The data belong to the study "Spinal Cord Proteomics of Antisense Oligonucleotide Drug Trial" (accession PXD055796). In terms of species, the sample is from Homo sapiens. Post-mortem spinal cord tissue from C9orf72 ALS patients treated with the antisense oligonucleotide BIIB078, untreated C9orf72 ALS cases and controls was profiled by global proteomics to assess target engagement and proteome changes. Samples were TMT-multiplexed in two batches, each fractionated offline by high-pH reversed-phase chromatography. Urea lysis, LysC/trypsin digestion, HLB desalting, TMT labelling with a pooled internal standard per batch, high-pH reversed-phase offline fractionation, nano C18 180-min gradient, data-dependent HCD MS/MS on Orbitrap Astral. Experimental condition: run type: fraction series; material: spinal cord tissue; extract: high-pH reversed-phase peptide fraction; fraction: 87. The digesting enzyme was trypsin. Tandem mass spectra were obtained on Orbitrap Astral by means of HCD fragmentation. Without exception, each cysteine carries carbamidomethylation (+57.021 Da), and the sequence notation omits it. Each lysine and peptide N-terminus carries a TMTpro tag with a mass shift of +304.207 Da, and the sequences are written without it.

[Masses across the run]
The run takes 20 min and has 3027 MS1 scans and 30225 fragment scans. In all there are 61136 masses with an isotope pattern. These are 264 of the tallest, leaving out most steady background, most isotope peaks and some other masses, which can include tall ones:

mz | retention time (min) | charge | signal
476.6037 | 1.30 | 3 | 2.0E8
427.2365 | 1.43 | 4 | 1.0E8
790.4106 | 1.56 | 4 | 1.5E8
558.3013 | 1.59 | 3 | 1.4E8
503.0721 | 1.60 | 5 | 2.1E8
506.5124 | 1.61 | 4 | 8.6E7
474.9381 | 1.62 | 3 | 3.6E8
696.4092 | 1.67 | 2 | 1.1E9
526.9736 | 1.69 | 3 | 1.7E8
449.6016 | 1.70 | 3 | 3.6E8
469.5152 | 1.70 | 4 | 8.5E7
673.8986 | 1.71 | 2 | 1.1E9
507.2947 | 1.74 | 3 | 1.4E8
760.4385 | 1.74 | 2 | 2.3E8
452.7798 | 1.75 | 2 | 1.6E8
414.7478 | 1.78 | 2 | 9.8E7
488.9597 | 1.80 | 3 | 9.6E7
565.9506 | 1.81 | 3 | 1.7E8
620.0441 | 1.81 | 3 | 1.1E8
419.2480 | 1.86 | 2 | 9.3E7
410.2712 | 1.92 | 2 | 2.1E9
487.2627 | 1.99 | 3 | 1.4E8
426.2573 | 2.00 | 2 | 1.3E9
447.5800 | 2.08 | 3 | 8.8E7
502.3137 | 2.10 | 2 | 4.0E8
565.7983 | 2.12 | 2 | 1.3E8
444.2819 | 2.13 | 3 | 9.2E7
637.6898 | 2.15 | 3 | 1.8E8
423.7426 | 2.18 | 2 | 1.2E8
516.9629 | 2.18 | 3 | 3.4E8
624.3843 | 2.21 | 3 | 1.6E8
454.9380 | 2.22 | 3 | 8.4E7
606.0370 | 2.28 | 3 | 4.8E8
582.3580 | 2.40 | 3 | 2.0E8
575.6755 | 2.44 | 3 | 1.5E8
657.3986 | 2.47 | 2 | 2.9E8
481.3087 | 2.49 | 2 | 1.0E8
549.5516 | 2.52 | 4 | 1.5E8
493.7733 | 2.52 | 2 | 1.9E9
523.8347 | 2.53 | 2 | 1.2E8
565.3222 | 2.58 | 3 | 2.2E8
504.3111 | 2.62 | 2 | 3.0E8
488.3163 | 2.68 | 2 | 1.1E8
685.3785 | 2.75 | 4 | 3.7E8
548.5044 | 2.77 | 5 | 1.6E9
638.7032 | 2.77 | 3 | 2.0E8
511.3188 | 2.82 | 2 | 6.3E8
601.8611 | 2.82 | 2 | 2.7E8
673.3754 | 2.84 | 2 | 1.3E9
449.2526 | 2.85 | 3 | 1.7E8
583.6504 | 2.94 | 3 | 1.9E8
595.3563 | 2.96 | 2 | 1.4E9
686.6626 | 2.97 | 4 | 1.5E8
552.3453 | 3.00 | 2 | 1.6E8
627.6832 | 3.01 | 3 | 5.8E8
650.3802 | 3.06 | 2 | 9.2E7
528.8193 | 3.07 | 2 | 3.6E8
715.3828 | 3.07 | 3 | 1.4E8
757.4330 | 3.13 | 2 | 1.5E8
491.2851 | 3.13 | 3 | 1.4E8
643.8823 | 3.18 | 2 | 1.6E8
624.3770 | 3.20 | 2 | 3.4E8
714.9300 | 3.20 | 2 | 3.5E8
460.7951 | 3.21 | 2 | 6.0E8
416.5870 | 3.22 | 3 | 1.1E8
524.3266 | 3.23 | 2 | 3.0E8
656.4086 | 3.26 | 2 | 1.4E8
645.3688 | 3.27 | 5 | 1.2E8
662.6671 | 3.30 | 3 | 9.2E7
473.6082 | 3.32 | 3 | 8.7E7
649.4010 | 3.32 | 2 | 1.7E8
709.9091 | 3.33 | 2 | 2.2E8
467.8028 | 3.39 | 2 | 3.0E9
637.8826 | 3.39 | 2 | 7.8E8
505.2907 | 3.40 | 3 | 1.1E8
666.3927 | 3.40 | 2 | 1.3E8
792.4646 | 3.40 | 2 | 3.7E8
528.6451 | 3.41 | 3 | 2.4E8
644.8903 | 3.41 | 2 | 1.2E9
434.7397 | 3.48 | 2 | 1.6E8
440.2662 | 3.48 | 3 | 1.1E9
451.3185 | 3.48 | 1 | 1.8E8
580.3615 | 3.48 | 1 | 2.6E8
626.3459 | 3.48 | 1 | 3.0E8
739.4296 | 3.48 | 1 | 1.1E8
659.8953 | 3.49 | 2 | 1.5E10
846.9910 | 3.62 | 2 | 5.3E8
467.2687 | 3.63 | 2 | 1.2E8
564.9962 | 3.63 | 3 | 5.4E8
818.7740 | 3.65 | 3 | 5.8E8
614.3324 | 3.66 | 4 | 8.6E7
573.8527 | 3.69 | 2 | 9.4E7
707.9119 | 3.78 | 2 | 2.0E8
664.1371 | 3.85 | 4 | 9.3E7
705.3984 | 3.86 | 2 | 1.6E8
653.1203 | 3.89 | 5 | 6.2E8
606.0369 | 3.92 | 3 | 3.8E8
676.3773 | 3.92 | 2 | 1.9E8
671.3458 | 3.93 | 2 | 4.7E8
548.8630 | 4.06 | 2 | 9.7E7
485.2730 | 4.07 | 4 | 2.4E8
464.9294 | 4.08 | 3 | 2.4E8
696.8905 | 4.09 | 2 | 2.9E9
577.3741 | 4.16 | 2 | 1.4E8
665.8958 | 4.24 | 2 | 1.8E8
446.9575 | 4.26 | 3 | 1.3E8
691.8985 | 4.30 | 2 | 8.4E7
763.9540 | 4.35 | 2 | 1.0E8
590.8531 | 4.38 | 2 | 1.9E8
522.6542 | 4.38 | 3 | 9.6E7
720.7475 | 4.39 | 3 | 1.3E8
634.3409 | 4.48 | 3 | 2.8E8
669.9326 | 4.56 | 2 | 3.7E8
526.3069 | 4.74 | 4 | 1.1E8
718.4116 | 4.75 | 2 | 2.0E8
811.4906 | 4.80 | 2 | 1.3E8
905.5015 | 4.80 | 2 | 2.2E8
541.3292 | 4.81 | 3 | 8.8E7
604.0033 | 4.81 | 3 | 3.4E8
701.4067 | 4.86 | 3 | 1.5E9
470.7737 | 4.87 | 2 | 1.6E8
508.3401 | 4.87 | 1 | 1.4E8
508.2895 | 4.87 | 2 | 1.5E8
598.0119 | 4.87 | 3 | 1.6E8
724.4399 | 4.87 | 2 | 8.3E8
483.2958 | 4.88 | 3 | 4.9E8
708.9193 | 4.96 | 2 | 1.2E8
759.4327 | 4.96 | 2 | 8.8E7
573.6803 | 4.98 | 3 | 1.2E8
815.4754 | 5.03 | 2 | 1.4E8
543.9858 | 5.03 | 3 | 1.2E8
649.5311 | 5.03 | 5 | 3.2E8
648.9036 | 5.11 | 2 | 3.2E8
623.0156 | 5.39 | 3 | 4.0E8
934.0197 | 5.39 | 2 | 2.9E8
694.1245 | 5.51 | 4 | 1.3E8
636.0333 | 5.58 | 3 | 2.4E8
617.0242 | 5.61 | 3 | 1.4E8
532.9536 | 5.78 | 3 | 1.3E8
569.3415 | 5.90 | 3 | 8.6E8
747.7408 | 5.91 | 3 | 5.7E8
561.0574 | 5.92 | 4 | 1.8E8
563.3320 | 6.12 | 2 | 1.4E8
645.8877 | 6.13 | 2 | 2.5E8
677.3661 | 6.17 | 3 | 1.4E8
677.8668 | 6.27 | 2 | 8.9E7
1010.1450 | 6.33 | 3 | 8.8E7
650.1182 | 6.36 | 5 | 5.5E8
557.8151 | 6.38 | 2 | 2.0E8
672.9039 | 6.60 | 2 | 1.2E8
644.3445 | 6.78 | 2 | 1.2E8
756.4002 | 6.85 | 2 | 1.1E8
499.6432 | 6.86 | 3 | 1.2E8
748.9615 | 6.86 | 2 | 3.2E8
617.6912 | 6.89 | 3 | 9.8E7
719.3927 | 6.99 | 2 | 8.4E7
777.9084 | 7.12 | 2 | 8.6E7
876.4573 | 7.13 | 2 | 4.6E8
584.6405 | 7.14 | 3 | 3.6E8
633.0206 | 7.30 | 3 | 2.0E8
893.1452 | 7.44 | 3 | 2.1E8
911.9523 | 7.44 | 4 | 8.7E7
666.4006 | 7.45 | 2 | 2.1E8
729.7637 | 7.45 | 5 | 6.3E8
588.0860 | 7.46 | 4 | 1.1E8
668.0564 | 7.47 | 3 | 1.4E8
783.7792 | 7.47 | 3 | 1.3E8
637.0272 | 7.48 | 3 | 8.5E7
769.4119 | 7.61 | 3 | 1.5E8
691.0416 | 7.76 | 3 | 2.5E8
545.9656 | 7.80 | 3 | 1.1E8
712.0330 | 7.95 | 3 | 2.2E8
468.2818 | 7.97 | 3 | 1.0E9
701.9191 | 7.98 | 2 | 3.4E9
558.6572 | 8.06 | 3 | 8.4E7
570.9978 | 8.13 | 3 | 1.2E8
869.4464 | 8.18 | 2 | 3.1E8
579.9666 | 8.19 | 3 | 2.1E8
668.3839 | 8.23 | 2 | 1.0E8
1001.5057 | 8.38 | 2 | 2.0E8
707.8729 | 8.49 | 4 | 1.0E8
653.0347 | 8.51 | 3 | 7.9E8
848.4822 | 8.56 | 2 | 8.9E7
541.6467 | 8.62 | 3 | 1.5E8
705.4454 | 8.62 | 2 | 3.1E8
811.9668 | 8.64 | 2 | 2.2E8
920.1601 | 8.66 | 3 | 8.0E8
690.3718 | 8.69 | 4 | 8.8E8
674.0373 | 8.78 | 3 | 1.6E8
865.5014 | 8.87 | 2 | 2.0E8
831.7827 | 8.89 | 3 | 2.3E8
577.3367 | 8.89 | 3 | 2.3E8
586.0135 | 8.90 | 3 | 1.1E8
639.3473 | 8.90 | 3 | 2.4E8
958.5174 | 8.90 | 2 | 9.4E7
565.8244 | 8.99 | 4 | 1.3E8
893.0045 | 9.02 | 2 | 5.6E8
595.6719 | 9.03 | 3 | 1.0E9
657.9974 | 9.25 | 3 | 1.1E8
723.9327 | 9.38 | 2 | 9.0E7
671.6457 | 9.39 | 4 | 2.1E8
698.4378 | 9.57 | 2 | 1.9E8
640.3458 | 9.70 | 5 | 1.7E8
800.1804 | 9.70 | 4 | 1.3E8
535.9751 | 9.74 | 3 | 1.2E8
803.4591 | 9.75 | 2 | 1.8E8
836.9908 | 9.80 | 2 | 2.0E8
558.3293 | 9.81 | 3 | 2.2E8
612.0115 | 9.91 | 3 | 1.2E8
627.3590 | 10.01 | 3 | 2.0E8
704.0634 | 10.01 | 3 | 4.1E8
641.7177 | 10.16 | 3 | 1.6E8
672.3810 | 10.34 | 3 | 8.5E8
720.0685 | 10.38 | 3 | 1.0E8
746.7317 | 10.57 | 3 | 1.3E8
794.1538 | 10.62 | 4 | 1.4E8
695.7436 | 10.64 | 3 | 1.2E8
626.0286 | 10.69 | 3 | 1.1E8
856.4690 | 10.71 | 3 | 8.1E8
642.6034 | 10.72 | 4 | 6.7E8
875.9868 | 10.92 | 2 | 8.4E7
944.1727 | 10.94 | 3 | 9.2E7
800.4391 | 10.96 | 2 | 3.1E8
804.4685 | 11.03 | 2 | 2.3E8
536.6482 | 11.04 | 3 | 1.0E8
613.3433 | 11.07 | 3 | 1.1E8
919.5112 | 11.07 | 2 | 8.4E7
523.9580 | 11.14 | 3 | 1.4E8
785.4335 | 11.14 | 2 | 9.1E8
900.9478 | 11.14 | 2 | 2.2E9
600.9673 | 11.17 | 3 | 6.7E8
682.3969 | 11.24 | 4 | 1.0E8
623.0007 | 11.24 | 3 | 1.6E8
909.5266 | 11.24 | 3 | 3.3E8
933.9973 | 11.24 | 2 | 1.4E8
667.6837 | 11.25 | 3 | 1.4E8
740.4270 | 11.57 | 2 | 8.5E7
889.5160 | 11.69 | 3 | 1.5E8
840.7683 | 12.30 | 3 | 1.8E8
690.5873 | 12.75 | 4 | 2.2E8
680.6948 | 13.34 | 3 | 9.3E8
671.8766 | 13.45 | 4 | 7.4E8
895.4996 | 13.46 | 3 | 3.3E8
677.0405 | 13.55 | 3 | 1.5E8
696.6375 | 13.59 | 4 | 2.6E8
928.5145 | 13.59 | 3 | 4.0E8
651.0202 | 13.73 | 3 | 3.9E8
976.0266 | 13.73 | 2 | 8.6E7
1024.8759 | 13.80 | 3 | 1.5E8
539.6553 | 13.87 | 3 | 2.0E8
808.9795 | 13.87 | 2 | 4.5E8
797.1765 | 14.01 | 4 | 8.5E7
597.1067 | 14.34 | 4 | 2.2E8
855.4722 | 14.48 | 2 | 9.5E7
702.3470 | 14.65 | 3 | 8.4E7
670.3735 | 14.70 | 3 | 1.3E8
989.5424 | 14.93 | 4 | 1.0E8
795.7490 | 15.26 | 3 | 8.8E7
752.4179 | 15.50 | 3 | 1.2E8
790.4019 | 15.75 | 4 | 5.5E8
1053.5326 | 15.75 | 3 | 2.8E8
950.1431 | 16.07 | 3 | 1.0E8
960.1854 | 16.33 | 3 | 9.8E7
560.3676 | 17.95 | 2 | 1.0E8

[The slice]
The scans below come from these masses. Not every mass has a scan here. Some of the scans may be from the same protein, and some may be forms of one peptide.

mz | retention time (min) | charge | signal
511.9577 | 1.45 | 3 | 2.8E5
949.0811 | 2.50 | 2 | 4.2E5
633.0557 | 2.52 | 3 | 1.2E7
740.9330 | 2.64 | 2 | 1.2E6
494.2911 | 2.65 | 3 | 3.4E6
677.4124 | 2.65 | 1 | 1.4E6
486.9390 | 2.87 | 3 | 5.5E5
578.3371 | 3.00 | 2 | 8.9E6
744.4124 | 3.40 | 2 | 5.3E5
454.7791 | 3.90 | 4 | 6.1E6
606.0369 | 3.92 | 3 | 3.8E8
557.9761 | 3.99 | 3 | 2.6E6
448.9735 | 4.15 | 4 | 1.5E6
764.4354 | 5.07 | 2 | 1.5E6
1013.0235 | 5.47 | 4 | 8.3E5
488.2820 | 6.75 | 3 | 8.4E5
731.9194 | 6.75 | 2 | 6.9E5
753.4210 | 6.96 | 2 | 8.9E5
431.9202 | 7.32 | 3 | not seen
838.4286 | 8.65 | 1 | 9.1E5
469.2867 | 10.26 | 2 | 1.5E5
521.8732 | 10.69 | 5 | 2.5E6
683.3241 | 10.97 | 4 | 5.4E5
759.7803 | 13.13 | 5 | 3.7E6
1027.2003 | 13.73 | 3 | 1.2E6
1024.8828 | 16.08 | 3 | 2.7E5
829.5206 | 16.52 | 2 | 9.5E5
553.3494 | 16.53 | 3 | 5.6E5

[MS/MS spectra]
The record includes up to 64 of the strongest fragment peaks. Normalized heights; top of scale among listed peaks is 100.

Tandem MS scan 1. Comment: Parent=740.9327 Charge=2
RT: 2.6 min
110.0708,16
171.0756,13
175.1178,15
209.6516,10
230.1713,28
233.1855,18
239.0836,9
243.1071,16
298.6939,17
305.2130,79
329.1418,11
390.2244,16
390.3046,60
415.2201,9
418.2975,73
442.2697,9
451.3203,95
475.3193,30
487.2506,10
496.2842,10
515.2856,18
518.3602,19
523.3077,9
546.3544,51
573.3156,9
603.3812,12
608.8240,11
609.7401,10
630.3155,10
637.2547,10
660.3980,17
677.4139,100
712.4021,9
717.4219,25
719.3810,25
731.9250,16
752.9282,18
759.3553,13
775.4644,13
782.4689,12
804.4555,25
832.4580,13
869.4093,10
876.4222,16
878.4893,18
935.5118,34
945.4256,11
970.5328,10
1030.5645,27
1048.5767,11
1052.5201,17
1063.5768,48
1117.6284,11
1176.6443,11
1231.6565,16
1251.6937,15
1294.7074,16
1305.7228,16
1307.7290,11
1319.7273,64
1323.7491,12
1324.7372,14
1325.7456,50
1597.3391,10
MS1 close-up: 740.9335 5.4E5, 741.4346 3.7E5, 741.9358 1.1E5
Assignments: 451.3203 y1+ +K; 677.4139 y3+ +PE; 878.4893 y6+ +GGS; 935.5118 y7+ +G; 1063.5768 y9+ +GA; 418.2975 b1+ +L; 475.3193 b2+ +G; 546.3544 b3+ +A; 603.3812 b4+ +G; 660.3980 b5+ +G; 717.4219 b6+ +G; 804.4555 b7+ +S; 1030.5645 b9+ +PE; 390.3046 a1+; 518.3602 a3+; 731.9250 parent-H2O++; 243.1071 GAGG internal; 305.2130 whole tag
Top hit: LGAGGGSPEK
Chance of being right: 0.99
Source protein: E3 ubiquitin-protein ligase CHIP (STUB1, Q9UNE7)

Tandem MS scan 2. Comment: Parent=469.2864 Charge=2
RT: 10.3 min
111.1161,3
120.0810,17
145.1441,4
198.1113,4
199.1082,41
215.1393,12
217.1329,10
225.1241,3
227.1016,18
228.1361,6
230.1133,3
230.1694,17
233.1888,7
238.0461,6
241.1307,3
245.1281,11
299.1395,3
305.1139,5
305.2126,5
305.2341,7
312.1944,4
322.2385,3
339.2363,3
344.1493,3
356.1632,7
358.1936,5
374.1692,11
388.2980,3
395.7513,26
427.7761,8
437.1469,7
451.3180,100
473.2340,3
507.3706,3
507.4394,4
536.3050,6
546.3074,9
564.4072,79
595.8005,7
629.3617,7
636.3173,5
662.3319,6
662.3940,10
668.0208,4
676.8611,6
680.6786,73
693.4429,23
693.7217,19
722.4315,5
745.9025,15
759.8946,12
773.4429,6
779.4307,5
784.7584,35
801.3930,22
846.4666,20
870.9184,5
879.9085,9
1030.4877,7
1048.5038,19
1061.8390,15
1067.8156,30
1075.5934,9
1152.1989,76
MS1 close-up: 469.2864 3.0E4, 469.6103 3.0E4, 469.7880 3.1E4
Assignments: no assignments
Top hit: not identified

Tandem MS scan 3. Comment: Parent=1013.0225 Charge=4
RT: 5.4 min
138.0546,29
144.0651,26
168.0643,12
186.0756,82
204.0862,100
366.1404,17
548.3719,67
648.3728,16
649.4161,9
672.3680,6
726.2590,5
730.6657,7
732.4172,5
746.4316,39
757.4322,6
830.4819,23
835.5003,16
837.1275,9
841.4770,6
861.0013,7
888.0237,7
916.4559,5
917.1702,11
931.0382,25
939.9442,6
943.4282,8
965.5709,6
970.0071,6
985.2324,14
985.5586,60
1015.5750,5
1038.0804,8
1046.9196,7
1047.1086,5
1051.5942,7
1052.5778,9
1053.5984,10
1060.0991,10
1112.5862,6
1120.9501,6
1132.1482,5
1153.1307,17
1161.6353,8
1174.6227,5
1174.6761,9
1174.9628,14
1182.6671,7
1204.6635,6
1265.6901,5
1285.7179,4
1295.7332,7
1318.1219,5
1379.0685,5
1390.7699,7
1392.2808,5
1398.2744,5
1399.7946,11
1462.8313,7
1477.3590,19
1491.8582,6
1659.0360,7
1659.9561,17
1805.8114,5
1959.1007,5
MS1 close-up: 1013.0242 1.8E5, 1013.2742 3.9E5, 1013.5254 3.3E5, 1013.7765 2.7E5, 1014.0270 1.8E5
Assignments: no assignments
Top hit: not identified

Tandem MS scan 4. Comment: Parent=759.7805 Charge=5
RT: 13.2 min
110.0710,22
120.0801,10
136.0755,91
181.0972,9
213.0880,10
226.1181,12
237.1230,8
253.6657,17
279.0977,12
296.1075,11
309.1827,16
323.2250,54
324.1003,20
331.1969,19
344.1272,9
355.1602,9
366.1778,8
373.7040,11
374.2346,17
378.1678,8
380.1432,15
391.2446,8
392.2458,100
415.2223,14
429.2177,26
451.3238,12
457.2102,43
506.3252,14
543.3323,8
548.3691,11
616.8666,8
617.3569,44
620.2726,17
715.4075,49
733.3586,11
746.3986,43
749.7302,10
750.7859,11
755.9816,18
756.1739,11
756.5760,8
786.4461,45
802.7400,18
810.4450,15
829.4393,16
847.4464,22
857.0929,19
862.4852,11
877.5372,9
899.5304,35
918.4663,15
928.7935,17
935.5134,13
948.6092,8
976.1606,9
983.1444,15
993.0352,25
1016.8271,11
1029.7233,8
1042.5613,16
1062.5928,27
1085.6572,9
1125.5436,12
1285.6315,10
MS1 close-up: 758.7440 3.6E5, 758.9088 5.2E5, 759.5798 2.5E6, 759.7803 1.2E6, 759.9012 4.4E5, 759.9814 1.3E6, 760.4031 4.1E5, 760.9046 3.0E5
Assignments: 451.3238 y1+ +K; 948.6092 y6+; 1085.6572 y7+ +H; 543.3323 y7++; 616.8666 y8++ +F; 802.7400 y18+++; 857.0929 y19+++ +Y; 392.2458 b1+ +S; 617.3569 b3+ +PQ; 746.3986 b4+ +E; 847.4464 b5+ +T; 1125.5436 b7+ +YD; 715.4075 y10-NH3++; 829.4393 b5-H2O+; 755.9816 parent-NH3^5; 226.1181 PQ internal; 279.0977 YD internal; 296.1075 YC-CO internal; 324.1003 YC internal; 355.1602 PQE internal; 366.1778 DHL internal; 378.1678 YDV internal; 380.1432 TYD internal; 110.0710 imm(H); 120.0801 imm(F); 136.0755 imm(Y)
Top hit: SPQETYDVYCYVDHLDGDVFHLTVPSK as its M+2 isotope
Chance of being right: 0.90
Source protein: Versican core protein (VCAN, P13611)

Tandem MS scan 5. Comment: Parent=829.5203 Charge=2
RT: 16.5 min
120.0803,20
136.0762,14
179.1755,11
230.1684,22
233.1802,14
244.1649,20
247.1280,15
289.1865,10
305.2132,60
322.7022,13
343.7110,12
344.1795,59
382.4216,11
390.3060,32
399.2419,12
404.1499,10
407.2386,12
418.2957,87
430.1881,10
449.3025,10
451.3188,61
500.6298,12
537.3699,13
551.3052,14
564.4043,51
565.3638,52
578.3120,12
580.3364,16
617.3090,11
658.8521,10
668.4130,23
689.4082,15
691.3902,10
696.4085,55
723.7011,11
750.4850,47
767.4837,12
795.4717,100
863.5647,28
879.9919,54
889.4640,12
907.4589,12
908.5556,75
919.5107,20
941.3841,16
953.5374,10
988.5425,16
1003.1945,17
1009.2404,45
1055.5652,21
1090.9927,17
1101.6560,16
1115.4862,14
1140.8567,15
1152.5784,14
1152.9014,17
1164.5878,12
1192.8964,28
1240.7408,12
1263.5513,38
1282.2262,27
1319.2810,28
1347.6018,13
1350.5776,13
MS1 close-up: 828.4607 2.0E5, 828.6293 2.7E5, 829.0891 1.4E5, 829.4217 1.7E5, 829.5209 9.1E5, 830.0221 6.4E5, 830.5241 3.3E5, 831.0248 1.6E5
Assignments: 451.3188 y1+ +K; 564.4043 y2+ +L; 750.4850 y3+ +W; 863.5647 y4+ +L; 1240.7408 y7+ +FMV; 418.2957 b1+ +L; 565.3638 b2+ +F; 696.4085 b3+ +M; 795.4717 b4+ +V; 908.5556 b5+ +L; 390.3060 a1+; 537.3699 a2+; 668.4130 a3+; 767.4837 a4+; 120.0803 imm(F); 305.2132 whole tag
Top hit: LFMVLWLK
Chance of being right: 0.99
Source protein: Chloride intracellular channel protein 1 (CLIC1, O00299)

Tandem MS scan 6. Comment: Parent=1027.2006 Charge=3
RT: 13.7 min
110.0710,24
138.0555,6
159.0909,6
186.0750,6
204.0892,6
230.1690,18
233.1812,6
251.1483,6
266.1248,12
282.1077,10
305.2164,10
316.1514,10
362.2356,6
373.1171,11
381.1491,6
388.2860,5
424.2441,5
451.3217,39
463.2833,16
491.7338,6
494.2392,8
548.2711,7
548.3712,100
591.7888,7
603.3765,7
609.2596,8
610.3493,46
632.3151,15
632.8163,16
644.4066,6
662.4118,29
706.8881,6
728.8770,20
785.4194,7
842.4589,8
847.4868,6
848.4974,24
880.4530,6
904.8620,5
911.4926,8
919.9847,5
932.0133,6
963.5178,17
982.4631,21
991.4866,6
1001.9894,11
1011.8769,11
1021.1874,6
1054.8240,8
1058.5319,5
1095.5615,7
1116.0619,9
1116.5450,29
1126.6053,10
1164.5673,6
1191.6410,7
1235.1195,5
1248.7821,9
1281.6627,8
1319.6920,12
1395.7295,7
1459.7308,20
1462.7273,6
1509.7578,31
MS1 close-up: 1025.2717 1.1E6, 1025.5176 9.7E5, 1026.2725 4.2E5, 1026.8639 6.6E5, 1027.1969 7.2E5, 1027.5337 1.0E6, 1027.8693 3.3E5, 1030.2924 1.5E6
Assignments: 451.3217 y1+ +K; 548.3712 y2+ +P; 662.4118 y3+ +N; 848.4974 y4+ +W; 963.5178 y5+ +D; 1191.6410 y7+ +DL; 1319.6920 y8+ +Q; 728.8770 y9++ +H; 785.4194 y10++ +I; 1235.1195 y18++; 362.2356 b1+ +G; 463.2833 b2+ +T; 610.3493 b3+ +F; 982.4631 b6+ +PCD; 1095.5615 b7+ +I; 1281.6627 b9+ +SV; 1509.7578 b11+ +LD; 880.4530 b13++ +IH; 1001.9894 b15++ +QD; 1058.5319 b16++ +L; 1116.0619 b17++ +D; 644.4066 y3-H2O+; 1164.5673 b8-H2O+; 1021.1874 parent-NH3+++; 251.1483 IH internal; 266.1248 HQ internal; 316.1514 DIS internal; 373.1171 PCD internal; 381.1491 HQD internal; 494.2392 DIHQ internal; 110.0710 imm(H); 159.0909 imm(W); 305.2164 whole tag
Top hit: GTFPCDISVLDIHQDLDWNPK as its M+1 isotope
Chance of being right: 0.99
Source protein: Ubiquitin carboxyl-terminal hydrolase 47 (USP47, Q96K76)

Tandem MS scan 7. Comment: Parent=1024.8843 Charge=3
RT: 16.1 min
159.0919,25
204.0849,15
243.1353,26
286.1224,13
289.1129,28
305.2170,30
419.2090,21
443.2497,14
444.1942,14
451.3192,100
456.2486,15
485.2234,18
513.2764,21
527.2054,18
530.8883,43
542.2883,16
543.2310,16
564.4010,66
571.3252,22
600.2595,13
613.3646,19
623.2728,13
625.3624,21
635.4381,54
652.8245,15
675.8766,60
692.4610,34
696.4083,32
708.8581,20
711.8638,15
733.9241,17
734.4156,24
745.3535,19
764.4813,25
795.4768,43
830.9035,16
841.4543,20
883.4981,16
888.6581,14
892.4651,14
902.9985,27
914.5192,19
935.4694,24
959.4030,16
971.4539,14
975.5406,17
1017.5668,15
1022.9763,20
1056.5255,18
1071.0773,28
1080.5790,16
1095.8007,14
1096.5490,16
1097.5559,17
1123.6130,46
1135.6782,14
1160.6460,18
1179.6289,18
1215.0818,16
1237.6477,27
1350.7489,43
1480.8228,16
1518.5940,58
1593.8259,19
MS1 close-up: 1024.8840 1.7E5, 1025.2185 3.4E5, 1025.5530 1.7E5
Assignments: 451.3192 y1+ +K; 564.4010 y2+ +L; 635.4381 y3+ +A; 764.4813 y4+ +E; 696.4083 b3+ +LMF; 795.4768 b4+ +V; 1123.6130 b7+ +NDV; 1237.6477 b8+ +N; 1350.7489 b9+ +L; 1593.8259 b11+ +EN; 289.1129 NSS internal; 456.2486 VNLE internal
Top hit: LMFVNDVNLENSSLEEAVEALK
Chance of being right: 0.90
Source protein: Multiple PDZ domain protein (MPDZ, O75970)

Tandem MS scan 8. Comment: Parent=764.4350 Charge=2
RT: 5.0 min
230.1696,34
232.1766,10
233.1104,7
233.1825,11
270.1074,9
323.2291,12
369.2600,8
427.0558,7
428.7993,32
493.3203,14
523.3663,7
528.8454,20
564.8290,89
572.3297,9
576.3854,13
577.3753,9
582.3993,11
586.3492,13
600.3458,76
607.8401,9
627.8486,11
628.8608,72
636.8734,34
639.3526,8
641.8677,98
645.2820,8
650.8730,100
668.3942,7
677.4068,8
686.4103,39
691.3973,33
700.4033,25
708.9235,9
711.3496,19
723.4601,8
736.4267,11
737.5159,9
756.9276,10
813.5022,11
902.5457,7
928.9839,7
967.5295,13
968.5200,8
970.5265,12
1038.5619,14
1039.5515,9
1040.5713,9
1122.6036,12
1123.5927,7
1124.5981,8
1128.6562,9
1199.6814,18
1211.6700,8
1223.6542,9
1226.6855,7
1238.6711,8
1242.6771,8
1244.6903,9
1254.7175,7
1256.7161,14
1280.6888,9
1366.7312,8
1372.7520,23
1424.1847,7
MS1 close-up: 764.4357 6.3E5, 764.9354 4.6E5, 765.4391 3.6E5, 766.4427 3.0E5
Assignments: no assignments
Top hit: no confident match

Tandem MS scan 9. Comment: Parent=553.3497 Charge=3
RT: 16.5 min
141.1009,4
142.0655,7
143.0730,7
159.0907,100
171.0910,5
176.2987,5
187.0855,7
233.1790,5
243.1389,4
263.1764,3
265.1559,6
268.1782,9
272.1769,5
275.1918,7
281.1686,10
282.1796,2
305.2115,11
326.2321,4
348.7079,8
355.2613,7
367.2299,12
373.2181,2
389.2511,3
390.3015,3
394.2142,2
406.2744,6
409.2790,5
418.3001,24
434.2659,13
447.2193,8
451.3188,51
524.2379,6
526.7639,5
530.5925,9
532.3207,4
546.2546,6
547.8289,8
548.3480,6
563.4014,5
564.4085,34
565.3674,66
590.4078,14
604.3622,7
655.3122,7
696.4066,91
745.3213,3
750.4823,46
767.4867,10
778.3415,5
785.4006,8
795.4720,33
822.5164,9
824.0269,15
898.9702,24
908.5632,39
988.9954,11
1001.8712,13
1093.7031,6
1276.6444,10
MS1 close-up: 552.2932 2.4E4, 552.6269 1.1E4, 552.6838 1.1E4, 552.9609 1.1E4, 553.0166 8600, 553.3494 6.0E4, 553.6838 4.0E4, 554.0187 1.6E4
The same neutral mass as scan 5, in a different charge state and at about the same time. Recurring here: scan 5's b1+, b2+, b3+, b4+, b5+, y1+, y2+ and y3+.
Assignments: 451.3188 y1+ +K; 564.4085 y2+ +L; 750.4823 y3+ +W; 418.3001 b1+ +L; 565.3674 b2+ +F; 696.4066 b3+ +M; 795.4720 b4+ +V; 908.5632 b5+ +L; 367.2299 y3-NH3++; 390.3015 a1+; 159.0907 imm(W)
Top hit: LFMVLWLK
Chance of being right: 0.99
Source protein: Chloride intracellular channel protein 1 (CLIC1, O00299)

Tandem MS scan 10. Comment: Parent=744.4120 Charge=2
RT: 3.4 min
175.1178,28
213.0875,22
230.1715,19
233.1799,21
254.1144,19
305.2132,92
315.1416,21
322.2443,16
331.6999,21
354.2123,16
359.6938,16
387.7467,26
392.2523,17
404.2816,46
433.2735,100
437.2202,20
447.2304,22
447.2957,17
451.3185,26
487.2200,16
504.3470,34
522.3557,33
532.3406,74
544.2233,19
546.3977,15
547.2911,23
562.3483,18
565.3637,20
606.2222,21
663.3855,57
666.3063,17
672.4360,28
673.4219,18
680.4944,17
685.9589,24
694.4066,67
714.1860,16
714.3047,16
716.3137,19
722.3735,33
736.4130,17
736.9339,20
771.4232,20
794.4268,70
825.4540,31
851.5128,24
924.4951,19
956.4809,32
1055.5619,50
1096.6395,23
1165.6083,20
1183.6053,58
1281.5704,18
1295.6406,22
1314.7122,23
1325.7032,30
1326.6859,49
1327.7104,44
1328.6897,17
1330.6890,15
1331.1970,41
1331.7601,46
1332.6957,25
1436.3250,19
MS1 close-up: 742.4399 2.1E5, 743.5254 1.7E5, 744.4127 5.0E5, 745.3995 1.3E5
Assignments: 451.3185 y1+ +K; 565.3637 y2+ +N; 694.4066 y3+ +E; 825.4540 y4+ +M; 956.4809 y5+ +M; 1055.5619 y6+ +V; 433.2735 b1+ +Q; 532.3406 b2+ +V; 663.3855 b3+ +M; 794.4268 b4+ +M; 504.3470 a2+; 305.2132 whole tag
Top hit: QVMMENK
Chance of being right: 0.99
Source protein: Ubiquitin carboxyl-terminal hydrolase 47 (USP47, Q96K76)

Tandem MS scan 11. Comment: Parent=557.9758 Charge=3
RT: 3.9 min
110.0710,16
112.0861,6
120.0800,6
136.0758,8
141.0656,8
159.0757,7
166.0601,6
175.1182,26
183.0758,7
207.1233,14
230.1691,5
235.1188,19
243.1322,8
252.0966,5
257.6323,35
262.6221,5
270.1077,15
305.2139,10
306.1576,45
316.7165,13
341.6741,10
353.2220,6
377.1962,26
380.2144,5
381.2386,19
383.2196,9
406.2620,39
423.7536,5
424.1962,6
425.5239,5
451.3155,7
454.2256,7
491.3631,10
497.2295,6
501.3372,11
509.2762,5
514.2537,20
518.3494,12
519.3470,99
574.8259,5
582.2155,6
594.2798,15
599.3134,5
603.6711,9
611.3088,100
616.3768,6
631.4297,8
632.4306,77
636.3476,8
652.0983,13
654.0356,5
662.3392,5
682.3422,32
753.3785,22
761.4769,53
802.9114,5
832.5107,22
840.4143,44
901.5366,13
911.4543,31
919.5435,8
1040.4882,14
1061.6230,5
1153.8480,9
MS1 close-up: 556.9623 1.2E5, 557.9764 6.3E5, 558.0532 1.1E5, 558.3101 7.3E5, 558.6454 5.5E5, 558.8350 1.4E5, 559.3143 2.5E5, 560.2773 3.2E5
Assignments: 175.1182 y1+ +R; 306.1576 y2+ +M; 377.1962 y3+ +A; 514.2537 y4+ +H; 257.6323 y4++; 611.3088 y5+ +P; 682.3422 y6+ +A; 341.6741 y6++; 753.3785 y7+ +A; 840.4143 y8+ +S; 911.4543 y9+ +A; 1040.4882 y10+ +E; 406.2620 b1+ +T; 519.3470 b2+ +L; 632.4306 b3+ +L; 761.4769 b4+ +E; 832.5107 b5+ +A; 919.5435 b6+ +S; 1061.6230 b8+ +AA; 497.2295 y4-NH3+; 594.2798 y5-NH3+; 501.3372 b2-H2O+; 901.5366 b6-H2O+; 141.0656 AS-H2O internal; 159.0757 AS internal; 207.1233 PH-CO internal; 235.1188 PH internal; 243.1322 LE internal; 110.0710 imm(H); 112.0861 imm(R-NH3); 305.2139 whole tag
Top hit: TLLEASAAPHAMR
Chance of being right: 0.99
Source protein: Galactokinase (GALK1, P51570)

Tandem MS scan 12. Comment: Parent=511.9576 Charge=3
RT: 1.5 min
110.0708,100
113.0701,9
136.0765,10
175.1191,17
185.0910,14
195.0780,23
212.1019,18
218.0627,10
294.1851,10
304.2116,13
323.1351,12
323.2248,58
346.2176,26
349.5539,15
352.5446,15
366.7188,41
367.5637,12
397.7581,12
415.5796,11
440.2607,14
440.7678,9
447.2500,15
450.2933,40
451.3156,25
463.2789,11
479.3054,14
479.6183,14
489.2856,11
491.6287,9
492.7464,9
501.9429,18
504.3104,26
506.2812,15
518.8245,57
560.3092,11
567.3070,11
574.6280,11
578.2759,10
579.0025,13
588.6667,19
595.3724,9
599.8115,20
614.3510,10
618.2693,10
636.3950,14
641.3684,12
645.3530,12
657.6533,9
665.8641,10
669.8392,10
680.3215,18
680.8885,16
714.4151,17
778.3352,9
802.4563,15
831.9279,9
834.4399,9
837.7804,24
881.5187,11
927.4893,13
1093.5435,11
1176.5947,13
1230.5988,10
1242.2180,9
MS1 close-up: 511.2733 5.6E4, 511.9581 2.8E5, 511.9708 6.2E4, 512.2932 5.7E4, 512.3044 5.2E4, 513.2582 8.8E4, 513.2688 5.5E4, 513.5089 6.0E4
Assignments: no assignments
Top hit: none found

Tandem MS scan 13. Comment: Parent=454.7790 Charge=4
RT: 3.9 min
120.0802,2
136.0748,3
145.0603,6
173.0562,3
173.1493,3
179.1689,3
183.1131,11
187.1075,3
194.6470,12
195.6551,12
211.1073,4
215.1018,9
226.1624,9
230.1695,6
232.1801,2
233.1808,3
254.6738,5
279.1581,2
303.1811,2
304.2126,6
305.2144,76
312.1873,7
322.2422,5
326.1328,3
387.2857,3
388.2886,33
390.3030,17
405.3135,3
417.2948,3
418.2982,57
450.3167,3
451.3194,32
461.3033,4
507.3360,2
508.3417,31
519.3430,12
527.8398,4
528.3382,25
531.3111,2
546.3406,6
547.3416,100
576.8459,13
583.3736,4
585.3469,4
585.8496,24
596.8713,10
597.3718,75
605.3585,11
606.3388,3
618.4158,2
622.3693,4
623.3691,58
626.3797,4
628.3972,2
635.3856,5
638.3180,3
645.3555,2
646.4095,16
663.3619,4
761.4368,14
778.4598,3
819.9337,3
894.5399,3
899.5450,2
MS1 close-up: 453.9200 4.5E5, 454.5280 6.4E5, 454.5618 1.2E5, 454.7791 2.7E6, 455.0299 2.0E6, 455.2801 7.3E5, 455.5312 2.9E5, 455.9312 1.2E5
Assignments: 451.3194 y1+ +K; 226.1624 y1++; 508.3417 y2+ +G; 254.6738 y2++; 623.3691 y3+ +N(+0.98); 312.1873 y3++; 528.3382 y4++ +K; 585.8496 y5++ +D; 635.3856 y6++ +V; 418.2982 b1+ +I; 547.3416 b2+ +E; 646.4095 b3+ +V; 761.4368 b4+ +D; 597.3718 b5++ +K; 605.3585 y3-H2O+; 606.3388 y3-NH3+; 576.8459 y5-H2O++; 626.3797 y6-H2O++; 628.3972 b3-H2O+; 390.3030 a1+; 519.3430 a2+; 618.4158 a3+; 145.0603 N(+0.98)G-CO internal; 173.0562 N(+0.98)G internal; 187.1075 VD-CO internal; 215.1018 VD internal; 663.3619 DKN(+0.98) internal; 305.2144 whole tag
Top hit: IEVDKN(+0.98)GK
Chance of being right: 0.99
Source protein: Versican core protein (VCAN, P13611)

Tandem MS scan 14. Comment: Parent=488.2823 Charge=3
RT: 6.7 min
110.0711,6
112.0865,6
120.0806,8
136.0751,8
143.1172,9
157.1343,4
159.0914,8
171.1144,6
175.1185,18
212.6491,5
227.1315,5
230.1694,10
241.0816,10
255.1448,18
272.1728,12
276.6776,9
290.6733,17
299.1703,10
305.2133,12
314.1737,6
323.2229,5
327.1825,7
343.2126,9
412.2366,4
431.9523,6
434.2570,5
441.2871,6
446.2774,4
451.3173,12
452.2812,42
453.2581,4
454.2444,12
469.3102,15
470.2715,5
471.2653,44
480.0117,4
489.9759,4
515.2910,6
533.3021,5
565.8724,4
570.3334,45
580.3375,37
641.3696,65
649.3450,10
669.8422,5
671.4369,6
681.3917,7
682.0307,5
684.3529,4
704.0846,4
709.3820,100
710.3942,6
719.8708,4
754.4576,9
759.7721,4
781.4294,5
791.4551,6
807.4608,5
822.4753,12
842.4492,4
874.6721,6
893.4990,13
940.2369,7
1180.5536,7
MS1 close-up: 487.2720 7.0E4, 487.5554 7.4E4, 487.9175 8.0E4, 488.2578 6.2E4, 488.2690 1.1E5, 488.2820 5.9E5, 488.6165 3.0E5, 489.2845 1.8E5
Assignments: 175.1185 y1+ +R; 272.1728 y2+ +P; 343.2126 y3+ +A; 471.2653 y4+ +Q; 570.3334 y5+ +V; 641.3696 y6+ +A; 754.4576 y7+ +L; 452.2812 b1+ +F; 580.3375 b2+ +Q; 709.3820 b3+ +E; 822.4753 b4+ +L; 893.4990 b5+ +A; 255.1448 y2-NH3+; 453.2581 y4-H2O+; 454.2444 y4-NH3+; 681.3917 a3+; 299.1703 AVQ internal; 112.0865 imm(R-NH3); 120.0806 imm(F); 305.2133 whole tag
Top hit: FQELAVQAPR
Chance of being right: 0.99
Source protein: Leucine-rich repeat LGI family member 3 (LGI3, Q8N145)

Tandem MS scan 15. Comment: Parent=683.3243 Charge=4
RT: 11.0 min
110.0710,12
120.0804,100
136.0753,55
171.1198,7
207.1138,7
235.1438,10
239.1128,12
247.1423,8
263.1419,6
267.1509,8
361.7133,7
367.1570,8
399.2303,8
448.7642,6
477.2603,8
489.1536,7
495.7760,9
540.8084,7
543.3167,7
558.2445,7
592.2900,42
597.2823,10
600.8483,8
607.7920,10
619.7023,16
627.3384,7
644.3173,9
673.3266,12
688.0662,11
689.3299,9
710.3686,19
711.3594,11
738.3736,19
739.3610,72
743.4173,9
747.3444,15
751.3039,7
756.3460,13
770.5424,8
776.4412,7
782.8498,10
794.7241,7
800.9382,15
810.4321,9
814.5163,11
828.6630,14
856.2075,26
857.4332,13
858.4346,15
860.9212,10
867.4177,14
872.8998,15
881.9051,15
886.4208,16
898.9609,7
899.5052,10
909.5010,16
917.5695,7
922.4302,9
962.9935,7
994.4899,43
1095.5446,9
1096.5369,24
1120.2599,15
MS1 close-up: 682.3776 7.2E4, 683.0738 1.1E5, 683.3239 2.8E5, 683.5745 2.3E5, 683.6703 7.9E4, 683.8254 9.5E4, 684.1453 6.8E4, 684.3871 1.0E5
Assignments: 597.2823 y4+; 710.3686 y5+ +L; 857.4332 y6+ +F; 994.4899 y7+ +H; 1095.5446 y8+ +T; 872.8998 y13++; 922.4302 y14++ +V; 477.2603 b2+ +GD; 592.2900 b3+ +D; 739.3610 b4+ +F; 886.4208 b5+ +F; 607.7920 y9-H2O++; 689.3299 y10-H2O++; 747.3444 y11-NH3++; 782.8498 y12-NH3++; 711.3594 a4+; 858.4346 a5+; 239.1128 HT internal; 247.1423 FV internal; 110.0710 imm(H); 120.0804 imm(F); 136.0753 imm(Y)
Top hit: GDDFFVYADYHTHFLYCVR as its M+1 isotope
Chance of being right: 0.99
Source protein: NPC intracellular cholesterol transporter 1 (NPC1, O15118)

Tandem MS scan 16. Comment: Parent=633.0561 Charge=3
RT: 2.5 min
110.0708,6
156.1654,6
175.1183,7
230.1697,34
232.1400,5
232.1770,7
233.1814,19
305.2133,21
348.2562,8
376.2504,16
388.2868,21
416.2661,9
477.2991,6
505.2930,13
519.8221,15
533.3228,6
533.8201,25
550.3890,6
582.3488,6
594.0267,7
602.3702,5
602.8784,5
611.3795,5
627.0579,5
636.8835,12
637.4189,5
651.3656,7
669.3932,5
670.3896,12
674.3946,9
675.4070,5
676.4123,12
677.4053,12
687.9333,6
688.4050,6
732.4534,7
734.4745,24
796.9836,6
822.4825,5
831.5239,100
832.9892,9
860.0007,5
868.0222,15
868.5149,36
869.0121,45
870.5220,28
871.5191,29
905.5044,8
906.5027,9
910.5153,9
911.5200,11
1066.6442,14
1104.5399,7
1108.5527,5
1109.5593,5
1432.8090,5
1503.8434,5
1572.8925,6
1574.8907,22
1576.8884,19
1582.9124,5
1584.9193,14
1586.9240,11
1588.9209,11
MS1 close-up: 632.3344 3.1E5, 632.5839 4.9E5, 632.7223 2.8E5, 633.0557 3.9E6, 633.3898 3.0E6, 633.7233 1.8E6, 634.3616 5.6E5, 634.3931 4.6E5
Assignments: 550.3890 y2+ +KV; 637.4189 y3+ +S; 734.4745 y4+ +P; 831.5239 y5+ +P; 416.2661 y5++; 376.2504 b1+ +A; 505.2930 b2+ +E; 1066.6442 b4+ +EK; 533.8201 b4++; 582.3488 b5++ +P; 674.3946 b7++ +PS; 687.9333 y7-H2O++; 348.2562 a1+; 477.2991 a2+; 627.0579 parent-H2O+++; 305.2133 whole tag
Top hit: AEEKPPSKV
Chance of being right: 0.99
Source protein: Sodium channel regulatory subunit beta-4 (SCN4B, Q8IWT1)

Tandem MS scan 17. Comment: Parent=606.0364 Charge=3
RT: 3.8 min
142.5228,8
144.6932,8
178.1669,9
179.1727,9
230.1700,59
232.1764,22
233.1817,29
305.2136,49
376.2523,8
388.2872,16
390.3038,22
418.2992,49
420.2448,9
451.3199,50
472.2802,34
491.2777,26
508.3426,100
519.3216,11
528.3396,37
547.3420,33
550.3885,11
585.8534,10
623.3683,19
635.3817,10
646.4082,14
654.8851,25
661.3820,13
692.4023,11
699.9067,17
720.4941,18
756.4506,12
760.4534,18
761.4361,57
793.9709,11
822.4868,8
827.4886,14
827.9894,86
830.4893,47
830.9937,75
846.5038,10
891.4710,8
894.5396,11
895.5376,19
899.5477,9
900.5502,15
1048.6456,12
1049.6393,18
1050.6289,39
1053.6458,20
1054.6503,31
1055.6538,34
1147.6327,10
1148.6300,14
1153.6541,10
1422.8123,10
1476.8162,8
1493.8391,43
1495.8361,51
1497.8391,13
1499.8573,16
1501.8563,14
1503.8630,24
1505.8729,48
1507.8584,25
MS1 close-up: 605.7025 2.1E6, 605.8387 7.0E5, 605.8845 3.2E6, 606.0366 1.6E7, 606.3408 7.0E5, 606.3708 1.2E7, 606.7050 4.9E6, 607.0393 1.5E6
The same neutral mass as scan 13, at another charge and at about the same time. The peaks in common include scan 13's b3+, b4+, y1+, y2+, y3+, y4++, y5++ and y6++.
Assignments: 451.3199 y1+ +K; 508.3426 y2+ +G; 623.3683 y3+ +N(+0.98); 528.3396 y4++ +K; 585.8534 y5++ +D; 635.3817 y6++ +V; 699.9067 y7++ +E; 418.2992 b1+ +I; 547.3420 b2+ +E; 646.4082 b3+ +V; 761.4361 b4+ +D; 654.8851 b6++ +KN(+0.98); 390.3038 a1+; 305.2136 whole tag
Top hit: IEVDKN(+0.98)GK
Chance of being right: 0.99
Source protein: Versican core protein (VCAN, P13611)

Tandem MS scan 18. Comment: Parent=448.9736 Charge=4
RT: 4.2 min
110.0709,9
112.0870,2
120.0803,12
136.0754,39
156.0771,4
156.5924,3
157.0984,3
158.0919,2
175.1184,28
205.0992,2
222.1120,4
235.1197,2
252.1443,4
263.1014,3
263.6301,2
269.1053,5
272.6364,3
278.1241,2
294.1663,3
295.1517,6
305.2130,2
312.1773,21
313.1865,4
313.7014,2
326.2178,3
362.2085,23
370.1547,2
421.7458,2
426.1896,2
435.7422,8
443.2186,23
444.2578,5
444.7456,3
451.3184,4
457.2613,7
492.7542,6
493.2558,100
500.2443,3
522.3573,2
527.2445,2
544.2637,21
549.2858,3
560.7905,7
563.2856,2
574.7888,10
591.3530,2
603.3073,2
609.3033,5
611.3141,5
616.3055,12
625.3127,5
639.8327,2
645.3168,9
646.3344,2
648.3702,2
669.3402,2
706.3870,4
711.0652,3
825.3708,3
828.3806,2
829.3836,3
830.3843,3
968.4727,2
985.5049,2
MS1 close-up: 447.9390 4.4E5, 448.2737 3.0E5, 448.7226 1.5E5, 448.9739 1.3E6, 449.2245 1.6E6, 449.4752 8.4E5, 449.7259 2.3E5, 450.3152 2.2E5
Assignments: 175.1184 y1+ +R; 312.1773 y2+ +H; 156.5924 y2++; 443.2186 y3+ +M; 222.1120 y3++; 544.2637 y4+ +T; 272.6364 y4++; 645.3168 y5+ +T; 362.2085 b3++ +RFD; 435.7422 b4++ +F; 985.5049 b5+ +D; 493.2558 b5++; 574.7888 b6++ +Y; 625.3127 b7++ +T; 158.0919 y1-NH3+; 294.1663 y2-H2O+; 295.1517 y2-NH3+; 426.1896 y3-NH3+; 263.6301 y4-H2O++; 591.3530 b2-NH3+; 706.3870 b3-NH3+; 968.4727 b5-NH3+; 616.3055 b7-H2O++; 263.1014 FD internal; 269.1053 MH internal; 370.1547 TMH internal; 110.0709 imm(H); 112.0870 imm(R-NH3); 120.0803 imm(F); 136.0754 imm(Y); 305.2130 whole tag
Top hit: RFDFDYTTMHR
Chance of being right: 0.99
Source protein: Ubiquitin carboxyl-terminal hydrolase 47 (USP47, Q96K76)

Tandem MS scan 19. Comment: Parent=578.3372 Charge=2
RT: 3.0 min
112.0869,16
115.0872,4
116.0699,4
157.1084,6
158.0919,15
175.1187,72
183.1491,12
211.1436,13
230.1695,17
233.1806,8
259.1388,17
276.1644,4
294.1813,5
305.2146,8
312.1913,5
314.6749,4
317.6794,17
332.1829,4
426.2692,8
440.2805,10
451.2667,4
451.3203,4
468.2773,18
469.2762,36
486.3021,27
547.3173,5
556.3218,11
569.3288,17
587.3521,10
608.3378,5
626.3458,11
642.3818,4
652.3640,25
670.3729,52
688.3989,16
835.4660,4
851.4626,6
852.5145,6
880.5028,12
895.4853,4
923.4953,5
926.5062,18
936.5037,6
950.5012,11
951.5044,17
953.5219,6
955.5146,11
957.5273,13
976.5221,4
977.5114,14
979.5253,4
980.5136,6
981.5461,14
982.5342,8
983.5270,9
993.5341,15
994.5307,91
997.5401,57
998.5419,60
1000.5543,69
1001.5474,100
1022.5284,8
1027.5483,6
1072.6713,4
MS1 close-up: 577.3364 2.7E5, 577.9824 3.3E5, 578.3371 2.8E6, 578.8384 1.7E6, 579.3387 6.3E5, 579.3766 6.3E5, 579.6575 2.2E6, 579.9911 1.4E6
Assignments: 175.1187 y1+ +R; 276.1644 y2+ +T; 486.3021 y4+ +PL; 587.3521 y5+ +T; 294.1813 y5++; 688.3989 y6+ +T; 468.2773 b1+ +Y; 569.3288 b2+ +T; 670.3729 b3+ +T; 880.5028 b5+ +PL; 981.5461 b6+ +T; 157.1084 y1-H2O+; 158.0919 y1-NH3+; 259.1388 y2-NH3+; 469.2762 y4-NH3+; 652.3640 b3-H2O+; 440.2805 a1+; 642.3818 a3+; 852.5145 a5+; 312.1913 TPL internal; 112.0869 imm(R-NH3); 305.2146 whole tag
Top hit: YTTPLTR
Chance of being right: 0.98
Source protein: Amine oxidase [copper-containing] 3 (AOC3, Q16853)

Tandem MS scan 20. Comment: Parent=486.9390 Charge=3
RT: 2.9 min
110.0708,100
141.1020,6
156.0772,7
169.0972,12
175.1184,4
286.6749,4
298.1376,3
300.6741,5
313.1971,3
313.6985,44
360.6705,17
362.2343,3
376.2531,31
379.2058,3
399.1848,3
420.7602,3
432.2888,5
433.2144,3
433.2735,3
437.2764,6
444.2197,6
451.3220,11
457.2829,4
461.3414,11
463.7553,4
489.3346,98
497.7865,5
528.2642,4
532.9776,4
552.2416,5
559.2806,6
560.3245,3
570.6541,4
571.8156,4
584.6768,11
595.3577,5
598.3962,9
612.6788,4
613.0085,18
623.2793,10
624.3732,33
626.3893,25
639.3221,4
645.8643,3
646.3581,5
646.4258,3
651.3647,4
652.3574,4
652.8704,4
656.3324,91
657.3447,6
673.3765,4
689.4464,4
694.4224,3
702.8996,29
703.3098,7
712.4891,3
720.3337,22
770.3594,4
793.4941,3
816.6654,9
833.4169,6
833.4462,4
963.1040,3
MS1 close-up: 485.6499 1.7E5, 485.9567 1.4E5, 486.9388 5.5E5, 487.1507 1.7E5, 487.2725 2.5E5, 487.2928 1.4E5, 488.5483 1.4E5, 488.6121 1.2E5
Assignments: 175.1184 y1+ +R; 552.2416 y4+ +ETM(+15.99); 623.2793 y5+ +A; 720.3337 y6+ +P; 360.6705 y6++; 833.4169 y7+ +L; 376.2531 b1+ +A; 489.3346 b2+ +I; 626.3893 b3+ +H; 313.6985 b3++; 559.2806 y5-CH4SO+; 656.3324 y6-CH4SO+; 703.3098 y6-NH3+; 560.3245 b8-H2O++; 461.3414 a2+; 598.3962 a3+; 141.1020 PA-CO internal; 169.0972 PA internal; 298.1376 PAE internal; 399.1848 PAET internal; 110.0708 imm(H)
Top hit: AIHLPAETM(+15.99)R
Chance of being right: 0.99
Source protein: Ubiquitin carboxyl-terminal hydrolase 47 (USP47, Q96K76)

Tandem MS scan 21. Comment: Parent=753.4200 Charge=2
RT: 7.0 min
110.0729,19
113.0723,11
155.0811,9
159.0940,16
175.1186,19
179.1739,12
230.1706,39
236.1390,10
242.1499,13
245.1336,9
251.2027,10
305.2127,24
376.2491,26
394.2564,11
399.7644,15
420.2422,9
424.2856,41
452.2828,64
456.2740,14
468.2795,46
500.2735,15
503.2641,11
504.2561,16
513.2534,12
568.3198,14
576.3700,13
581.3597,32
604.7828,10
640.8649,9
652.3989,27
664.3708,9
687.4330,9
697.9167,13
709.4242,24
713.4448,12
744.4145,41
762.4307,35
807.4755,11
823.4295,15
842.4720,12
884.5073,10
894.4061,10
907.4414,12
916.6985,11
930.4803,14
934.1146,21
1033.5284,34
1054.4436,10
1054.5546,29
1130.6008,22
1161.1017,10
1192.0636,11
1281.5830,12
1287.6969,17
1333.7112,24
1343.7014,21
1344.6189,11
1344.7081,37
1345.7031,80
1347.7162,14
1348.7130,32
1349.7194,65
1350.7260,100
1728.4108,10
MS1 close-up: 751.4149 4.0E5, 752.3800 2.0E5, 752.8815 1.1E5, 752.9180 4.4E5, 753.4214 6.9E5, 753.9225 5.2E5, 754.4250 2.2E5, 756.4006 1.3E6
Assignments: 175.1186 y1+ +R; 503.2641 y4+ +AAW; 744.4145 y6+ +LQ; 930.4803 y8+ +GE; 1130.6008 y10+ +TV; 376.2491 b1+ +A; 576.3700 b3+ +TV; 762.4307 b5+ +GE; 159.0940 imm(W); 305.2127 whole tag
Top hit: ATVGELQAAWR
Chance of being right: 0.40
Source protein: Versican core protein (VCAN, P13611), if the peptide is right

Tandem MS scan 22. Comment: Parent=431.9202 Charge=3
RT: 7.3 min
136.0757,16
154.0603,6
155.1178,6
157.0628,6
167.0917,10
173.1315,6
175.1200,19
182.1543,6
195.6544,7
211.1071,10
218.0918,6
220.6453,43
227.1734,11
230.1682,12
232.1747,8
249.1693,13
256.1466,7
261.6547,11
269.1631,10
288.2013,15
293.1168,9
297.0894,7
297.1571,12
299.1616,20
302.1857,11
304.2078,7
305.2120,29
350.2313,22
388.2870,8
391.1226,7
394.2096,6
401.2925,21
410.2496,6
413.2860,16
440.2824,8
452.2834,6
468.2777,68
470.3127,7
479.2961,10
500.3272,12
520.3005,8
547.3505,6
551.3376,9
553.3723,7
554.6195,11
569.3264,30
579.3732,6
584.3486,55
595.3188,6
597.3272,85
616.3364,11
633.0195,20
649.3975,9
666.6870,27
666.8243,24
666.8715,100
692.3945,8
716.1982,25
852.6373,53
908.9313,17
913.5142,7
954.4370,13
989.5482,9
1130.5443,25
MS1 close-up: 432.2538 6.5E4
Assignments: 175.1200 y1+ +R; 288.2013 y2+ +I; 401.2925 y3+ +L; 470.3127 y4+ +S(-18.01); 584.3486 y5+ +N; 468.2777 b1+ +Y; 597.3272 b2+ +E; 692.3945 b3-H2O+; 989.5482 b6-NH3+; 440.2824 a1+; 569.3264 a2+; 297.1571 INS(-18.01) internal; 136.0757 imm(Y)
Top hit: YEINS(-18.01)LIR
Chance of being right: 0.90
Source protein: Versican core protein (VCAN, P13611)

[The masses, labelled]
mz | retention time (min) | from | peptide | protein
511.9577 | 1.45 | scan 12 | no label | -
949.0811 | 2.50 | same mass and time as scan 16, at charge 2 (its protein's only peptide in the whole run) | AEEKPPSKV | SCN4B (rests on one peptide)
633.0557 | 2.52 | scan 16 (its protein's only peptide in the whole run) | AEEKPPSKV | SCN4B (rests on one peptide)
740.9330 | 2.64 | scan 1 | LGAGGGSPEK | STUB1
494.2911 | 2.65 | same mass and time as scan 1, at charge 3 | LGAGGGSPEK | STUB1
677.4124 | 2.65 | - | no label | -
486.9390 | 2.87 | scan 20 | AIHLPAETM(+15.99)R | USP47
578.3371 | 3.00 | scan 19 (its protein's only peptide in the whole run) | YTTPLTR | AOC3 (rests on one peptide)
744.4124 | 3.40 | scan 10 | QVMMENK | USP47
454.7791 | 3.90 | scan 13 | IEVDKN(+0.98)GK | VCAN
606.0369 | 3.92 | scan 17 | IEVDKN(+0.98)GK | VCAN
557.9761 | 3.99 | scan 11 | TLLEASAAPHAMR | GALK1
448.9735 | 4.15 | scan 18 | RFDFDYTTMHR | USP47
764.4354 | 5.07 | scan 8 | no label | -
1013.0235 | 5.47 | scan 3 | no label | -
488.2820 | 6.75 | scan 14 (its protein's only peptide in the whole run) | FQELAVQAPR | LGI3 (rests on one peptide)
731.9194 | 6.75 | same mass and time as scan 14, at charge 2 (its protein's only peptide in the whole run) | FQELAVQAPR | LGI3 (rests on one peptide)
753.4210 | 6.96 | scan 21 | ATVGELQAAWR (only a guess) | VCAN, if the peptide is right
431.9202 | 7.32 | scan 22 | YEINS(-18.01)LIR | VCAN
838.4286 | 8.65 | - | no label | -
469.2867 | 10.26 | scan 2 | no label | -
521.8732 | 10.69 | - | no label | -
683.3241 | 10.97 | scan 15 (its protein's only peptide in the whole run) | GDDFFVYADYHTHFLYCVR as its M+1 isotope | NPC1 (rests on one peptide)
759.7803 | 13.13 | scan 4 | SPQETYDVYCYVDHLDGDVFHLTVPSK as its M+2 isotope | VCAN
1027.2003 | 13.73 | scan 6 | GTFPCDISVLDIHQDLDWNPK as its M+1 isotope | USP47
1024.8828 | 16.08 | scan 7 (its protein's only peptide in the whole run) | LMFVNDVNLENSSLEEAVEALK | MPDZ (rests on one peptide)
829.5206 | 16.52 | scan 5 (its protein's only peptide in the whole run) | LFMVLWLK | CLIC1 (rests on one peptide)
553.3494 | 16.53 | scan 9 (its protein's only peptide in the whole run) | LFMVLWLK | CLIC1 (rests on one peptide)

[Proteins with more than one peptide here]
- Scans 4, 13, 17 and 22: 3 peptides of Versican core protein (VCAN, P13611). These scans cover residues 69-76, 234-260 and 3315-3322 of its 3396 residues. Scan 21 may belong here too.
- Scans 6, 10, 18 and 20: 4 peptides of Ubiquitin carboxyl-terminal hydrolase 47 (USP47, Q96K76). These scans cover residues 392-402, 619-625, 752-761 and 1277-1297 of its 1375 residues.